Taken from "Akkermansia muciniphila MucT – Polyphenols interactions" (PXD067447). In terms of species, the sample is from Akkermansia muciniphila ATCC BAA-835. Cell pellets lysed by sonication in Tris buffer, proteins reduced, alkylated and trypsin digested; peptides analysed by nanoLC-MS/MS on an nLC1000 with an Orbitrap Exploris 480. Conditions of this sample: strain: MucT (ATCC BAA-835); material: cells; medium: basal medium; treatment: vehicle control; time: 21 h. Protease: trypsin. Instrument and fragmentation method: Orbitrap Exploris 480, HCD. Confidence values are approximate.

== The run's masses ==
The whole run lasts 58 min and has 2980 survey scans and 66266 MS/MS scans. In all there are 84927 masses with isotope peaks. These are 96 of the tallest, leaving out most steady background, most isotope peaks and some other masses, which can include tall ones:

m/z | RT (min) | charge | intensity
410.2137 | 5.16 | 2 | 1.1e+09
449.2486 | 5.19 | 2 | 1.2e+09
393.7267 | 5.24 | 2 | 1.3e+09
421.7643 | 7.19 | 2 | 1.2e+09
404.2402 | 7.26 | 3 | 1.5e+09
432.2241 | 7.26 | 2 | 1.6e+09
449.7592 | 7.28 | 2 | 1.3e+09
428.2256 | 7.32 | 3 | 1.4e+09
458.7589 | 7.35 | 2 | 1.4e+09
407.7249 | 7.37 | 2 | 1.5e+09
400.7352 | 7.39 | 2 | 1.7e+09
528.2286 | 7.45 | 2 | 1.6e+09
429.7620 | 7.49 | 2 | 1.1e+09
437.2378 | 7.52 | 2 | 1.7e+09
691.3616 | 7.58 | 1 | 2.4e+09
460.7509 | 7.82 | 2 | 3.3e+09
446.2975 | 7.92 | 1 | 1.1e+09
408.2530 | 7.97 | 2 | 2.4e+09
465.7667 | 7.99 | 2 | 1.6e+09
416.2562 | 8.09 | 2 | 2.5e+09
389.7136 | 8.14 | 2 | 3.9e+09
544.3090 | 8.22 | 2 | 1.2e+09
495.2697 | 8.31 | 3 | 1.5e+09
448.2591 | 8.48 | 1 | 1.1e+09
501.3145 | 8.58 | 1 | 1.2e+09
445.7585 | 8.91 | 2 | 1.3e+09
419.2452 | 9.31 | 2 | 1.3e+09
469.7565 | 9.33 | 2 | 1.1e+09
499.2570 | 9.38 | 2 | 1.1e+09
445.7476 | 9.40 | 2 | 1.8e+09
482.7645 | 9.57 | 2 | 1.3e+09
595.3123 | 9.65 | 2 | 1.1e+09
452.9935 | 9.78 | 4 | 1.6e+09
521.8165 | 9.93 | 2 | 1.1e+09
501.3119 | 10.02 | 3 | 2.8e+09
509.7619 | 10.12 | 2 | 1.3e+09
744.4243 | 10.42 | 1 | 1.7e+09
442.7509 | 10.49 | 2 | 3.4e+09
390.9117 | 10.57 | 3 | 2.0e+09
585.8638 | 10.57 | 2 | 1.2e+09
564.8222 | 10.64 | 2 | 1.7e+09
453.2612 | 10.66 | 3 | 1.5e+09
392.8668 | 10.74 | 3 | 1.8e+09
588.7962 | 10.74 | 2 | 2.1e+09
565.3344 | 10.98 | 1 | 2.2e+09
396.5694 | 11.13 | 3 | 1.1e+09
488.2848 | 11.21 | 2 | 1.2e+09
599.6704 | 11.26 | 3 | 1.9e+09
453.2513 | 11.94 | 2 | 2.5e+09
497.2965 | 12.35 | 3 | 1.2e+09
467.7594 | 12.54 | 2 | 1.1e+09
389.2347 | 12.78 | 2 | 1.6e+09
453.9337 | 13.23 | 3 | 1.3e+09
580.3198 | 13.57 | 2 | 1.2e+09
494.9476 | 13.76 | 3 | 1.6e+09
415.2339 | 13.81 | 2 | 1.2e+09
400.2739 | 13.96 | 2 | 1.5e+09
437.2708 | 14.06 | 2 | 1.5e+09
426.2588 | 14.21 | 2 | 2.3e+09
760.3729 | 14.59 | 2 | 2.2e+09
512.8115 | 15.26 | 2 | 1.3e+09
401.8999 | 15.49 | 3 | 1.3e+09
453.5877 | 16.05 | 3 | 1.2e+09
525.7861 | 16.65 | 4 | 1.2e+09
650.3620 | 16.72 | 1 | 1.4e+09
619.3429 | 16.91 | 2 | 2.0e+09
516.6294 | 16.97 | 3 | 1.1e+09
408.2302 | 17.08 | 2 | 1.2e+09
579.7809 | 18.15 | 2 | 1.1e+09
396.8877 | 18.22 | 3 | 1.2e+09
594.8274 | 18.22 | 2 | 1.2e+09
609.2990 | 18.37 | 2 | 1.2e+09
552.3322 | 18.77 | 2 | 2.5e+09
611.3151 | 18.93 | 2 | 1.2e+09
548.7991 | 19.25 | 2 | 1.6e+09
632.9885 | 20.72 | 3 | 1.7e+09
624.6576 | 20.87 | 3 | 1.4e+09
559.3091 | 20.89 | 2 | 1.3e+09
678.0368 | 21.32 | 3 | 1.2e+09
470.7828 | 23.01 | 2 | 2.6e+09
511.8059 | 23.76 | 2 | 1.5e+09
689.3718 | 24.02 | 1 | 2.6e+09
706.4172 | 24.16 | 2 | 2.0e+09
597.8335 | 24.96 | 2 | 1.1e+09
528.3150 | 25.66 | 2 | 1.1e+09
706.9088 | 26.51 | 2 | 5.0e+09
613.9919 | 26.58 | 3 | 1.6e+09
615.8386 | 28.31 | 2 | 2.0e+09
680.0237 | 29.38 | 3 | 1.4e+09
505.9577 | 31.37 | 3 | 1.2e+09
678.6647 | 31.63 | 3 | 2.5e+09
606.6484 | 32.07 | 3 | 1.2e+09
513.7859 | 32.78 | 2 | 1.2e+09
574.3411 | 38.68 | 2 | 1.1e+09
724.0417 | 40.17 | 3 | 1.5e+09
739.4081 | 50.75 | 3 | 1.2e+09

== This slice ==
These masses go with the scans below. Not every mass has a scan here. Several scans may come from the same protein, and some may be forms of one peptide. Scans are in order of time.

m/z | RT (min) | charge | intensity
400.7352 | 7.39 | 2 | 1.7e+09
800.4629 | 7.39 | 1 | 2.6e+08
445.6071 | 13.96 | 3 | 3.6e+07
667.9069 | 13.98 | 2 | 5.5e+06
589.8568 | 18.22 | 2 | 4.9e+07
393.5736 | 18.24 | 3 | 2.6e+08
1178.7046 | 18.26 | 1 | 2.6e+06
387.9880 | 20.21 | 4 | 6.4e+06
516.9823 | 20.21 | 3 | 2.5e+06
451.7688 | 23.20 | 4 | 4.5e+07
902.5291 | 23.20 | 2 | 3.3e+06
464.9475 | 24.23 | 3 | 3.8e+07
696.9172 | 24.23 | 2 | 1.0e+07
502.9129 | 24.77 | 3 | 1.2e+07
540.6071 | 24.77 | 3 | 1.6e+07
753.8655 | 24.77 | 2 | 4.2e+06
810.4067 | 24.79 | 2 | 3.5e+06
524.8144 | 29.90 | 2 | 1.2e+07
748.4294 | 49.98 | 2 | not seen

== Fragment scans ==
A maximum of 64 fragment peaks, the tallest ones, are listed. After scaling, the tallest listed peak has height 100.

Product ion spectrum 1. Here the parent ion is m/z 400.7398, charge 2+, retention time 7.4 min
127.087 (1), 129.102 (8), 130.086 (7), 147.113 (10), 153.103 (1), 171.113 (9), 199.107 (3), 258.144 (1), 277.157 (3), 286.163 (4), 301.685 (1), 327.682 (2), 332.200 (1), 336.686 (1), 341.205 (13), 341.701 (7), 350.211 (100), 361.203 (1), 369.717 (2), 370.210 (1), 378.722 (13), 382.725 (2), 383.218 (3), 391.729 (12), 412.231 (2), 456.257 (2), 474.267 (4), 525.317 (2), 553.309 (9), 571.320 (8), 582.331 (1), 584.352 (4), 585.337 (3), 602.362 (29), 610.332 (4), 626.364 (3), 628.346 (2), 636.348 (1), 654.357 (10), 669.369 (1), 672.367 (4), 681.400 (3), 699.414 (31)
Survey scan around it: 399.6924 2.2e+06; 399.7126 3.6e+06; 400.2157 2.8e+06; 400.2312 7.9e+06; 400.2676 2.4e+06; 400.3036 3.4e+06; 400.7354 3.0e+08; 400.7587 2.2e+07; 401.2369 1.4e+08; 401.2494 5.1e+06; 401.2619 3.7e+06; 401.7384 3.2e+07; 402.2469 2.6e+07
Best match: TPGRLEK - 90%
From: Large ribosomal subunit protein bL33 (rpmG, B2ULP6)
Explained peaks: 350.21 [y6++], 699.41 [y6+], 602.36 [y5+], 341.21 [y6-H2O++], 391.73 [p-H2O++], 147.11 [y1+], 654.36 [b6+], 171.11 [a2+], 553.31 [int(PGRLE)], 129.10 [y1-H2O+], 341.70 [y6-NH3++], 130.09 [y1-NH3+], 584.35 [y5-H2O+], 199.11 [b2+], 585.34 [y5-NH3+], 626.36 [a6+], 681.40 [y6-H2O+], 525.32 [b5+], 412.23 [b4+], 327.68 [b6++], 456.26 [int(GRLE)], 258.14 [y2-H2O+], 301.69 [y5++], 636.35 [b6-H2O+]

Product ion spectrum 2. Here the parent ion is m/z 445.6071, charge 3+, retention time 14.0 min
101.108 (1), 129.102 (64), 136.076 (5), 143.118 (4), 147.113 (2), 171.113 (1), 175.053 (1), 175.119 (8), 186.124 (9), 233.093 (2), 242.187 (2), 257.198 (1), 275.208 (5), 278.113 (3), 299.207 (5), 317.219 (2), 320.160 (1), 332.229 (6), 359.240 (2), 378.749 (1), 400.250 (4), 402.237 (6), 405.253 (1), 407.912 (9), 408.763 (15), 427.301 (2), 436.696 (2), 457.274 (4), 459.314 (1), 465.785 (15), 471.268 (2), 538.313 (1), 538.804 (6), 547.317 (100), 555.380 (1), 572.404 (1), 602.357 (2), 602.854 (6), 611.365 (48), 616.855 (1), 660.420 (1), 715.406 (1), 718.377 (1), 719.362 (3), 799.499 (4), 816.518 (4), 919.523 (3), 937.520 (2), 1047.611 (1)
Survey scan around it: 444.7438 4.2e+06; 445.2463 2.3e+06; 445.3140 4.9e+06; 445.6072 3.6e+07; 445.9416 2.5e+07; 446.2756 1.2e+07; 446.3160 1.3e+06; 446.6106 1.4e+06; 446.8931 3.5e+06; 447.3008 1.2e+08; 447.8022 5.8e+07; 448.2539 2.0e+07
Best match: IKYNPFLKRR - 99%
From: Large ribosomal subunit protein bL33 (rpmG, B2ULP6)
Explained peaks: 547.32 [y8++], 611.37 [y9++], 408.76 [y6++], 465.79 [y7++], 407.91 [y9+++], 175.12 [y1+], 538.80 [y8-NH3++], 602.85 [y9-NH3++], 136.08 [Imm-Y], 799.50 [y6-NH3+], 816.52 [y6+], 400.25 [y6-NH3++], 457.27 [y7-NH3++], 278.11 [int(YN)], 242.19 [b2+], 572.40 [y4+], 405.25 [b3+], 459.31 [y3+], 101.11 [Imm-K]

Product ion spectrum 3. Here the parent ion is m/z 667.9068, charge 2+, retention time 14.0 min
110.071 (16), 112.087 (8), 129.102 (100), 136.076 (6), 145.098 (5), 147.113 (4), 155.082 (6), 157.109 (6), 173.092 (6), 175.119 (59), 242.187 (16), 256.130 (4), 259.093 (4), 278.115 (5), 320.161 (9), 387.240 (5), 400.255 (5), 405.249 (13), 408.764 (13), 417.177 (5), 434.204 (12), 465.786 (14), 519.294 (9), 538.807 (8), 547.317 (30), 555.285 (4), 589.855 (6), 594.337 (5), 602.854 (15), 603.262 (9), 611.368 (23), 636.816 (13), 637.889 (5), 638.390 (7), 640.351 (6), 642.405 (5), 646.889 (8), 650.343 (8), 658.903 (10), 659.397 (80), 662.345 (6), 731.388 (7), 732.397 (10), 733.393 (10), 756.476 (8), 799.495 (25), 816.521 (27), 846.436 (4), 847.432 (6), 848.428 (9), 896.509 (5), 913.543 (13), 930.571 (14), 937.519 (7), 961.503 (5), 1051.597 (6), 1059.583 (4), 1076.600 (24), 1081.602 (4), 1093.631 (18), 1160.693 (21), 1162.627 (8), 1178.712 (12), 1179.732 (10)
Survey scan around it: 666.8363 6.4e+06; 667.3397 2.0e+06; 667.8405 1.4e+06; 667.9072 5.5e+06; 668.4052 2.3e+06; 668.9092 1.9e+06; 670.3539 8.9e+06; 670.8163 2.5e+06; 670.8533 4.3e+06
Same neutral mass as scan 2, at another charge and at about the same time. The peaks in common include that scan's b2+, b3+, y1+, y6+, y6++, y7++, y8++ and y9++.
Best match: IKYNPFLKRR - 99%
From: Large ribosomal subunit protein bL33 (rpmG, B2ULP6)
Explained peaks: 659.40 [p-NH3++], 175.12 [y1+], 547.32 [y8++], 816.52 [y6+], 799.50 [y6-NH3+], 1076.60 [y8-NH3+], 611.37 [y9++], 1160.69 [b9+], 1093.63 [y8+], 242.19 [b2+], 602.85 [y9-NH3++], 465.79 [y7++], 930.57 [y7+], 913.54 [y7-NH3+], 408.76 [y6++], 405.25 [b3+], 658.90 [p-H2O++], 519.29 [b4+], 112.09 [Imm-R-NH3], 538.81 [y8-NH3++], 136.08 [Imm-Y], 157.11 [y1-H2O+], 400.26 [y6-NH3++], 642.41 [int(PFLKR)], 278.12 [int(YN)], 387.24 [b3-H2O+]

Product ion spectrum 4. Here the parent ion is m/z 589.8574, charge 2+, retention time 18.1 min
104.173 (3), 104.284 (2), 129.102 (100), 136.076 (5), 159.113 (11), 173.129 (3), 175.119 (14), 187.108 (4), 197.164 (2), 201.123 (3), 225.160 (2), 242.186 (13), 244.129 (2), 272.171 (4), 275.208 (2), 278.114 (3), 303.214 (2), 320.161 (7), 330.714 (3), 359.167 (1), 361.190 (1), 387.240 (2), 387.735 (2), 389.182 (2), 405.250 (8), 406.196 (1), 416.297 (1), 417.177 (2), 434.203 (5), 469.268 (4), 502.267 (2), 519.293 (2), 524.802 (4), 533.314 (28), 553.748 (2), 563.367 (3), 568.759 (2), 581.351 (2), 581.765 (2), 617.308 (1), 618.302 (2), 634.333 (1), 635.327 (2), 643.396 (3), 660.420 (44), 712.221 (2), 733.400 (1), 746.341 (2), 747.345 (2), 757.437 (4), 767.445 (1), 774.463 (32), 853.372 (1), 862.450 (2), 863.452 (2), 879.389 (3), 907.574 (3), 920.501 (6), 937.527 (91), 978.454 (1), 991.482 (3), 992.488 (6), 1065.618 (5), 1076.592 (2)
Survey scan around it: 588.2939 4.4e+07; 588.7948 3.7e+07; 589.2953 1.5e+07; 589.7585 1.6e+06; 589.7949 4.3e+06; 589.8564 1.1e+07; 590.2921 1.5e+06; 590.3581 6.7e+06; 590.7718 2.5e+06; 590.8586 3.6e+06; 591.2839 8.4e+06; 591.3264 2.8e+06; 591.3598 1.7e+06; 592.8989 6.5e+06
Against scan 3, this peptide measures about 156.10 Da lighter. Shared peaks include scan 3's b2+, b3+, b4+ and y1+. Shifted by that mass, divided by the ion's charge: that scan's y6+ to 660.42 (y5+ here), y6++ to 330.71 (y5++ here), y7+ to 774.46 (y6+ here), y7++ to 387.74 (y6++ here), y8+ to 937.53 (y7+ here).
Best match: IKYNPFLKR - 99%
From: Large ribosomal subunit protein bL33 (rpmG, B2ULP6)
Explained peaks: 937.53 [y7+], 660.42 [y5+], 774.46 [y6+], 533.31 [y8++], 175.12 [y1+], 242.19 [b2+], 405.25 [b3+], 920.50 [y7-NH3+], 1065.62 [y8+], 136.08 [Imm-Y], 524.80 [y8-NH3++], 757.44 [y6-NH3+], 469.27 [y7++], 643.40 [y5-NH3+], 278.11 [int(YN)], 330.71 [y5++], 563.37 [y4+], 519.29 [b4+], 387.24 [b3-H2O+], 303.21 [y2+], 225.16 [b2-NH3+], 387.74 [y6++], 502.27 [b4-NH3+], 416.30 [y3+]

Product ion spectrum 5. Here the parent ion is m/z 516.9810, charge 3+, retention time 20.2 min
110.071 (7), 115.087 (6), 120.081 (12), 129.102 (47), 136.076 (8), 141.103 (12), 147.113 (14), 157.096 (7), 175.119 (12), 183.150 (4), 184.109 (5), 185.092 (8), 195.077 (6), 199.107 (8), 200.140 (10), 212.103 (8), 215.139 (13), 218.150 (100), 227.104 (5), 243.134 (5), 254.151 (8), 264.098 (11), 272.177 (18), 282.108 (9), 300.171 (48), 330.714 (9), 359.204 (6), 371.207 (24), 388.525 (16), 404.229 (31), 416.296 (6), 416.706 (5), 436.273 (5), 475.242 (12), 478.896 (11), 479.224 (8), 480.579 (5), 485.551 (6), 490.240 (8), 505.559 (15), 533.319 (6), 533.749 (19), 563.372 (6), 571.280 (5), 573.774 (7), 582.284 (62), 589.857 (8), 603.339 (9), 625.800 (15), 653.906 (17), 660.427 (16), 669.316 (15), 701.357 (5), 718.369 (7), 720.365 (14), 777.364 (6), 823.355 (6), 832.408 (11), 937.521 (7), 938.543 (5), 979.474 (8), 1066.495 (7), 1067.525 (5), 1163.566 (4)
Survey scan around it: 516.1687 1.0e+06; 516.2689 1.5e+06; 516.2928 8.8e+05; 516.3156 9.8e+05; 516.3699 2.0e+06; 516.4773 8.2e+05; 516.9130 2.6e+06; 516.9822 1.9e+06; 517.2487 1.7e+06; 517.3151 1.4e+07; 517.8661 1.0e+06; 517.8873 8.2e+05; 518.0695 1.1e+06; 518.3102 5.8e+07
Relative to scan 4, the neutral mass is about 370.22 Da heavier. Recurring here: that scan's y1+, y3+, y4+, y5+, y5++, y7+ and y8++.
Best match: LEKIKYNPFLKR - 99%
From: Large ribosomal subunit protein bL33 (rpmG, B2ULP6)
Explained peaks: 653.91 [y10++], 660.43 [y5+], 215.14 [a2+], 120.08 [Imm-F], 175.12 [y1+], 200.14 [y3-NH3++], 330.71 [y5++], 589.86 [y9++], 136.08 [Imm-Y], 937.52 [y7+], 533.32 [y8++], 416.30 [y3+], 563.37 [y4+], 243.13 [b2+], 436.27 [y10+++]

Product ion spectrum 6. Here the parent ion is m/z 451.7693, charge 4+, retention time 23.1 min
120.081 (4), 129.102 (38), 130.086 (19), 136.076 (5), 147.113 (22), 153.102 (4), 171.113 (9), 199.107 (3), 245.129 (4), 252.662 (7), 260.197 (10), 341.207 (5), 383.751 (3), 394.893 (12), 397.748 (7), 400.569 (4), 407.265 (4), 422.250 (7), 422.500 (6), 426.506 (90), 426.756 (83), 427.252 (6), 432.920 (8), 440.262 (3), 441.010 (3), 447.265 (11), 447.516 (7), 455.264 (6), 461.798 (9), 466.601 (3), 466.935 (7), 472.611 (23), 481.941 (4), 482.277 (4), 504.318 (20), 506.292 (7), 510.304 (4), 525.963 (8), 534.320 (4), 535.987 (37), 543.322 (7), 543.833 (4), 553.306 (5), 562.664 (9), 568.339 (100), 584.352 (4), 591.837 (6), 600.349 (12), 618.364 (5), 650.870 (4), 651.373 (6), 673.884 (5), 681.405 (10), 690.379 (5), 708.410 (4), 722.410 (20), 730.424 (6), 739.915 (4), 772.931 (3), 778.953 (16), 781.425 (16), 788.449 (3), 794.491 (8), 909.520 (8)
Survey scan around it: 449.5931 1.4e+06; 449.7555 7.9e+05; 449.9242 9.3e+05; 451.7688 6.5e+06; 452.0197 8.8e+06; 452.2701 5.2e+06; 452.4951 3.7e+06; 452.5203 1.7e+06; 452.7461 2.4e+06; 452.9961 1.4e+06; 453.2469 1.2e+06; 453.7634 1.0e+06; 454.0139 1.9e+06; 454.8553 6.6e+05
Best match: TPGRLEKIKYNPFLK - 99%
From: Large ribosomal subunit protein bL33 (rpmG, B2ULP6)
Explained peaks: 568.34 [y14+++], 426.51 [y14++++], 426.76 [y14++++ M+1], 129.10 [y1-H2O+], 535.99 [y13+++], 147.11 [y1+], 504.32 [y4+], 130.09 [y1-NH3+], 781.43 [y6+], 447.27 [p-H2O++++], 260.20 [y2+], 681.41 [int(PGRLEK)], 171.11 [a2+], 909.52 [y7+], 447.52 [p-H2O++++ M+1], 252.66 [y4++], 427.25 [y10+++], 651.37 [b11++ M+1], 455.26 [y7++], 136.08 [Imm-Y], 553.31 [int(PGRLE)], 618.36 [y5+], 407.27 [y3+], 650.87 [b11++], 120.08 [Imm-F], 199.11 [b2+], 466.60 [b12+++], 772.93 [b13++]

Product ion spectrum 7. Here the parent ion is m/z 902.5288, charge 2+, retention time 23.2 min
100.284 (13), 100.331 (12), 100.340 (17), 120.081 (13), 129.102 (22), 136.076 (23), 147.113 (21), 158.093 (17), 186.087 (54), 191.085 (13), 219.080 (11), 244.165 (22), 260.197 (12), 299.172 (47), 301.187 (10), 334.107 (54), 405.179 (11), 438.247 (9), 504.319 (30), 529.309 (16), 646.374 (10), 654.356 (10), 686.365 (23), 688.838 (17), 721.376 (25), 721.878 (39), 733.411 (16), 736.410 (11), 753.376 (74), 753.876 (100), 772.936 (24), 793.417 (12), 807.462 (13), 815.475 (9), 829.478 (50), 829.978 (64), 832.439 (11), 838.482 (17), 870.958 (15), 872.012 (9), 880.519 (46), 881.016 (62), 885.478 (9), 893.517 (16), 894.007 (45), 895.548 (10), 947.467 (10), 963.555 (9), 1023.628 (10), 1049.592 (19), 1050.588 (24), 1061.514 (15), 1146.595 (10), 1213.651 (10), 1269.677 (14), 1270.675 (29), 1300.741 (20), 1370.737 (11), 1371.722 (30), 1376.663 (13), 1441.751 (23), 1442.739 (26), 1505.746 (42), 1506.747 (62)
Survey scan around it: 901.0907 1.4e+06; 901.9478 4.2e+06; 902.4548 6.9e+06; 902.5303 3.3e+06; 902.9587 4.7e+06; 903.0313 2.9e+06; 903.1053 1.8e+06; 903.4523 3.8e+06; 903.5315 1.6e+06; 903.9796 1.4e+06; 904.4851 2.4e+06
Same neutral mass as scan 6, in a different charge state and at about the same time. Recurring here: scan 6's b13++, y1+, y2+ and y4+.
Best match: TPGRLEKIKYNPFLK - 90%
From: Large ribosomal subunit protein bL33 (rpmG, B2ULP6)
Explained peaks: 829.98 [b14++ M+1], 829.48 [b14++], 894.01 [p-NH3++], 504.32 [y4+], 772.94 [b13++], 136.08 [Imm-Y], 129.10 [y1-H2O+], 147.11 [y1+], 1300.74 [b11+], 893.52 [p-H2O++], 120.08 [Imm-F], 260.20 [y2+], 1023.63 [b9+], 654.36 [b6+], 895.55 [b8+]
Likely co-fragmented peptide: NAIPFDTGSPM(ox)KPSGIR/2 at m/z 902.46, with 186.09 [b2+], 299.17 [b3+], 529.31 [y5+], 1146.60 [y11+], 1505.75 [y14+]

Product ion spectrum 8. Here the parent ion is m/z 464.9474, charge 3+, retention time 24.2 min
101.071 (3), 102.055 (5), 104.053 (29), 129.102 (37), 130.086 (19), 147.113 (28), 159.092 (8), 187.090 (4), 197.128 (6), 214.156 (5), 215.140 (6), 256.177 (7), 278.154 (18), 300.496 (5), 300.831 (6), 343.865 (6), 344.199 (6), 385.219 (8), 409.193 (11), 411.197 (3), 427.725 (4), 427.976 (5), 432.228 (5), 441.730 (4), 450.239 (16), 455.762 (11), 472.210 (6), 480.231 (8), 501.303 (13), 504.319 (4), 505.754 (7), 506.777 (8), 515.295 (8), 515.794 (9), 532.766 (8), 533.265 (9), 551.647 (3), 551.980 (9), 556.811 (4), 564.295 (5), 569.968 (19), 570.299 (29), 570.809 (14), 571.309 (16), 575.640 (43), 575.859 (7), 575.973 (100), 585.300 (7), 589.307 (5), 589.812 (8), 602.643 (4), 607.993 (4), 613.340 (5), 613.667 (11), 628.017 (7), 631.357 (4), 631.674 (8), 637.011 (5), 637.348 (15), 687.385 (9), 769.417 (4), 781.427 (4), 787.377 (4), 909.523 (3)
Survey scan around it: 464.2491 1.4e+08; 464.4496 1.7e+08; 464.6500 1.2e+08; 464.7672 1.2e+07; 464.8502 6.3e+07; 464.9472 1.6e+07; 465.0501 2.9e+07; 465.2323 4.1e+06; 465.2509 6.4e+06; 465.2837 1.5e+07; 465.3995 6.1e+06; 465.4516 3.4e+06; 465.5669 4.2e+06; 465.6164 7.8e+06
Against scan 5, this peptide measures about 156.10 Da lighter. Moved by the same mass, divided by the ion's charge: that scan's y5+ to 504.32 (y4+ here), y7+ to 781.43 (y6+ here), y10++ to 575.86 (y9++ here).
Best match: LEKIKYNPFLK - 90%
From: Large ribosomal subunit protein bL33 (rpmG, B2ULP6)
Explained peaks: 129.10 [y1-H2O+], 147.11 [y1+], 130.09 [y1-NH3+], 575.86 [y9++], 215.14 [a2+], 102.06 [Imm-E], 504.32 [y4+], 781.43 [y6+], 909.52 [y7+]

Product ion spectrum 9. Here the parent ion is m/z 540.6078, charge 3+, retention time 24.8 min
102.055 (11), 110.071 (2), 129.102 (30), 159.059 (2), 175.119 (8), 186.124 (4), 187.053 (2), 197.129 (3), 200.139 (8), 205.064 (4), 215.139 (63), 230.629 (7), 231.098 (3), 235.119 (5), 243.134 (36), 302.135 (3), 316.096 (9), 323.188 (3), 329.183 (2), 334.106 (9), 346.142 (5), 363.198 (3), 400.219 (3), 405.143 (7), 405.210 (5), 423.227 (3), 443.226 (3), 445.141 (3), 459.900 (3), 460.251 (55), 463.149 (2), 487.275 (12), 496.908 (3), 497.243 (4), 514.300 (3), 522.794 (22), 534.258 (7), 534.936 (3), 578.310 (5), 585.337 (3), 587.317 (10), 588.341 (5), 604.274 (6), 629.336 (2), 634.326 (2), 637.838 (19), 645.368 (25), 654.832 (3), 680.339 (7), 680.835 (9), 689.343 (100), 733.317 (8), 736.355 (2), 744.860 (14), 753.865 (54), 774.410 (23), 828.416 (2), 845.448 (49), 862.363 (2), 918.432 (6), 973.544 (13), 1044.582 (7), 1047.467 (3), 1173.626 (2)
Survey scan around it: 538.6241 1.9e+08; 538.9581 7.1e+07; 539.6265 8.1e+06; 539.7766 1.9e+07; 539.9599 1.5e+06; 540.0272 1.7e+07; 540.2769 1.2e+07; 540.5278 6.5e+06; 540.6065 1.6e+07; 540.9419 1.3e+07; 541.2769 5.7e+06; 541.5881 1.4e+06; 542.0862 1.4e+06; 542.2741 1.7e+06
Best match: LECTEAKAEGKPTSR - 99%
From: Large ribosomal subunit protein bL33 (rpmG, B2ULP6)
Explained peaks: 689.34 [y13++], 215.14 [a2+], 460.25 [y4+], 753.87 [y14++], 845.45 [y8+], 243.13 [b2+], 645.37 [y6+], 774.41 [y7+], 522.79 [y10++], 637.84 [y12++], 744.86 [y14-H2O++], 973.54 [y9+], 487.28 [y9++], 102.06 [Imm-E], 587.32 [y11++], 316.10 [int(ECT-H2O)], 334.11 [int(ECT)], 680.84 [y13-NH3++], 200.14 [int(AK)], 175.12 [y1+], 230.63 [y4++], 1044.58 [y10+], 680.34 [y13-H2O++], 405.14 [int(CTEA)], 588.34 [y5+], 578.31 [y11-H2O++], 346.14 [b3+], 205.06 [int(CT)], 186.12 [int(GK)], 231.10 [int(TE)], 363.20 [y3+], 423.23 [y8++], 323.19 [y6++], 459.90 [y13+++], 443.23 [y4-NH3+], 534.94 [p-NH3+++], 302.14 [int(TEA)], 400.22 [int(EAKA)], 187.05 [int(CT-H2O)], 828.42 [y8-NH3+], 329.18 [int(EAK)], 1173.63 [y11+], 463.15 [int(ECTE)]

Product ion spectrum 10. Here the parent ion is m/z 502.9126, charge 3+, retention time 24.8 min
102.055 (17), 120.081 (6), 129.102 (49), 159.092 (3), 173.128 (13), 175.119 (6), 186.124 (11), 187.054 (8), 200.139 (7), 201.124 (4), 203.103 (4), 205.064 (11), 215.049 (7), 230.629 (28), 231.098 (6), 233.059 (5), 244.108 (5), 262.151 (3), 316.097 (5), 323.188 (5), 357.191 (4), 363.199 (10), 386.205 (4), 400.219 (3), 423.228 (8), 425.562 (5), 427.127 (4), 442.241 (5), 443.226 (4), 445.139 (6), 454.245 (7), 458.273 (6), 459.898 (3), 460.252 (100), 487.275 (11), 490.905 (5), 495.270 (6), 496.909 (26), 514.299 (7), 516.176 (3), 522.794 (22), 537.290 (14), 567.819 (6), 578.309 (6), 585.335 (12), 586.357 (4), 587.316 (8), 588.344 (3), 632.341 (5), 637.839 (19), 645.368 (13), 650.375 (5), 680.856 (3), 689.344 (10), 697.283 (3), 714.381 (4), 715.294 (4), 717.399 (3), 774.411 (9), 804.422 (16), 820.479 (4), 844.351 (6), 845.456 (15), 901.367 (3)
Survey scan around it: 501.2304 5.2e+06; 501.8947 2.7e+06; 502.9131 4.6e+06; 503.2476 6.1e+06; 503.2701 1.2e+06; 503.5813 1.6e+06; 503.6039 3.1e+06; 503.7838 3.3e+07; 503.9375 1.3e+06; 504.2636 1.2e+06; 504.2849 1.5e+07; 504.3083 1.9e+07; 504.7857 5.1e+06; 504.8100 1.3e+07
Compared with scan 9, this peptide measures about 113.09 Da lighter. The two peak together, so the shorter may have broken off the longer in the ion source. Shared peaks include scan 9's y8+, y8++, y9++, y10++, y11++, y12++, y13++ and y13+++. Moved by the same mass: that scan's b3+ to 233.06 (b2+ here).
Best match: ECTEAKAEGKPTSR - 99%
From: Large ribosomal subunit protein bL33 (rpmG, B2ULP6)
Explained peaks: 460.25 [y4+], 230.63 [y4++], 496.91 [p-H2O+++], 522.79 [y10++], 637.84 [y12++], 102.06 [a1+], 845.46 [y8+], 645.37 [y6+], 186.12 [int(GK)], 205.06 [a2+], 487.28 [y9++], 689.34 [y13++], 363.20 [y3+], 774.41 [y7+], 587.32 [y11++], 423.23 [y8++], 215.05 [b2-H2O+], 200.14 [int(AK)], 578.31 [y11-H2O++], 175.12 [y1+], 231.10 [int(TE)], 445.14 [b4-H2O+], 844.35 [b8-H2O+], 425.56 [y12+++], 233.06 [b2+], 316.10 [b3-H2O+], 323.19 [y6++], 442.24 [y4-H2O+], 443.23 [y4-NH3+], 386.21 [int(KAEG)], 203.10 [int(TE-CO)], 459.90 [y13+++], 400.22 [int(EAKA)], 516.18 [b5-H2O+], 901.37 [b9-H2O+], 262.15 [y2+], 588.34 [y5+]

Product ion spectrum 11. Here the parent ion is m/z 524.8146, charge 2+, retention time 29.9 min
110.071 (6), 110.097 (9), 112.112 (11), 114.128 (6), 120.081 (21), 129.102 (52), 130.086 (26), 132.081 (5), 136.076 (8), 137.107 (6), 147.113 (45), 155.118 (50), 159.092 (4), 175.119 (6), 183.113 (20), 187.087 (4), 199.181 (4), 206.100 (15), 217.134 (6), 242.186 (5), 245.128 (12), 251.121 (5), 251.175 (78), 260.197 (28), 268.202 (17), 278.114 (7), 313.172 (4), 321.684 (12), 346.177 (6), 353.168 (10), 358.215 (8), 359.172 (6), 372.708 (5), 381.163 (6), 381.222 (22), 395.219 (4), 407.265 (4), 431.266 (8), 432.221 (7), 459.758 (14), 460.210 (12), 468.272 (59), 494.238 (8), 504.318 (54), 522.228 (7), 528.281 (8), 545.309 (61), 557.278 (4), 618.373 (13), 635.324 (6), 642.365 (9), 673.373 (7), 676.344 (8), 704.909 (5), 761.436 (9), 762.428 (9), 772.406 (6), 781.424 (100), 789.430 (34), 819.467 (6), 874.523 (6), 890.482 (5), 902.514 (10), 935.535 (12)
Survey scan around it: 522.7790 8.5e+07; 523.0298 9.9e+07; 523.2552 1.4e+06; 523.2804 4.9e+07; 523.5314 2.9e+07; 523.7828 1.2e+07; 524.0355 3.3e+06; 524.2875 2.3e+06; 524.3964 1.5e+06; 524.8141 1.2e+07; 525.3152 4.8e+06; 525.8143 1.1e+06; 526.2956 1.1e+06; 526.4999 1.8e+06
Best match: no peptide assigned

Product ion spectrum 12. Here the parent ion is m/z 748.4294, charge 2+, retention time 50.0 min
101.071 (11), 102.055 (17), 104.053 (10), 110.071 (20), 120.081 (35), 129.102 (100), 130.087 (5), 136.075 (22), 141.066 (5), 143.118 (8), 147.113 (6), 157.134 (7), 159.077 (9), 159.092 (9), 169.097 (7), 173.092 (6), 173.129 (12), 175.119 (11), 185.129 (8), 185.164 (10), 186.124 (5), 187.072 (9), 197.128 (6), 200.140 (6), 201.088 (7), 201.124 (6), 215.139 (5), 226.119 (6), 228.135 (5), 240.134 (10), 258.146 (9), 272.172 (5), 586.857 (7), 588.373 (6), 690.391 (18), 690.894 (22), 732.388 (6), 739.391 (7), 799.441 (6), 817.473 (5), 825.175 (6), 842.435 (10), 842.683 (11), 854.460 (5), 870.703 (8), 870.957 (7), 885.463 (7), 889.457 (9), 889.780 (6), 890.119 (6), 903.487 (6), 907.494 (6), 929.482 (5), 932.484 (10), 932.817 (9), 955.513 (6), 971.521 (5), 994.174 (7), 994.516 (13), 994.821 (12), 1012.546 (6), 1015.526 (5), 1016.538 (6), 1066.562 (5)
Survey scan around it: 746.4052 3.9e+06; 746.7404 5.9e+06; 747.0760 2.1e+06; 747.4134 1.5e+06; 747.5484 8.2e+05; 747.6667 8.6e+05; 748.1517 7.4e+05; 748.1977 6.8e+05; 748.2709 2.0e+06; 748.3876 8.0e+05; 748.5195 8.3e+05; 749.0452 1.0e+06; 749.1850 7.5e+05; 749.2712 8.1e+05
Best match: no reliable match

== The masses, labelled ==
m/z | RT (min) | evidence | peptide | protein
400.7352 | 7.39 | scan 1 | TPGRLEK | rpmG
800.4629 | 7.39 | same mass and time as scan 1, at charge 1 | TPGRLEK | rpmG
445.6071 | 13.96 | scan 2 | IKYNPFLKRR | rpmG
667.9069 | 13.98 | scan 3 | IKYNPFLKRR | rpmG
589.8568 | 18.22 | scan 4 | IKYNPFLKR | rpmG
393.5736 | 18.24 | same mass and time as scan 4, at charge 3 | IKYNPFLKR | rpmG
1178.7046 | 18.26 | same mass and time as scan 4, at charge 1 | IKYNPFLKR | rpmG
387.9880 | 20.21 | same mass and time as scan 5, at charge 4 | LEKIKYNPFLKR | rpmG
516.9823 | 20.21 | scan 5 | LEKIKYNPFLKR | rpmG
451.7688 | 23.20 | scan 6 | TPGRLEKIKYNPFLK | rpmG
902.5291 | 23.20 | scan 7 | TPGRLEKIKYNPFLK | rpmG
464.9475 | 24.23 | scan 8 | LEKIKYNPFLK | rpmG
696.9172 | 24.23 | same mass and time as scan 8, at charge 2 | LEKIKYNPFLK | rpmG
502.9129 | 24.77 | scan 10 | ECTEAKAEGKPTSR | rpmG
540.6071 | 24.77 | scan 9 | LECTEAKAEGKPTSR | rpmG
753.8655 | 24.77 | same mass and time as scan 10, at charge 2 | ECTEAKAEGKPTSR | rpmG
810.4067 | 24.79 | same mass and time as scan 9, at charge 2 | LECTEAKAEGKPTSR | rpmG
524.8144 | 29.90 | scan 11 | no label | -
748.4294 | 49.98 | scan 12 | no label | -

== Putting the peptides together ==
- Scans 1, 2, 3, 4, 5, 6, 7, 8, 9 and 10: 8 peptides of Large ribosomal subunit protein bL33 (rpmG, B2ULP6). These scans cover residues 8-22 and 34-50 of its 57 residues.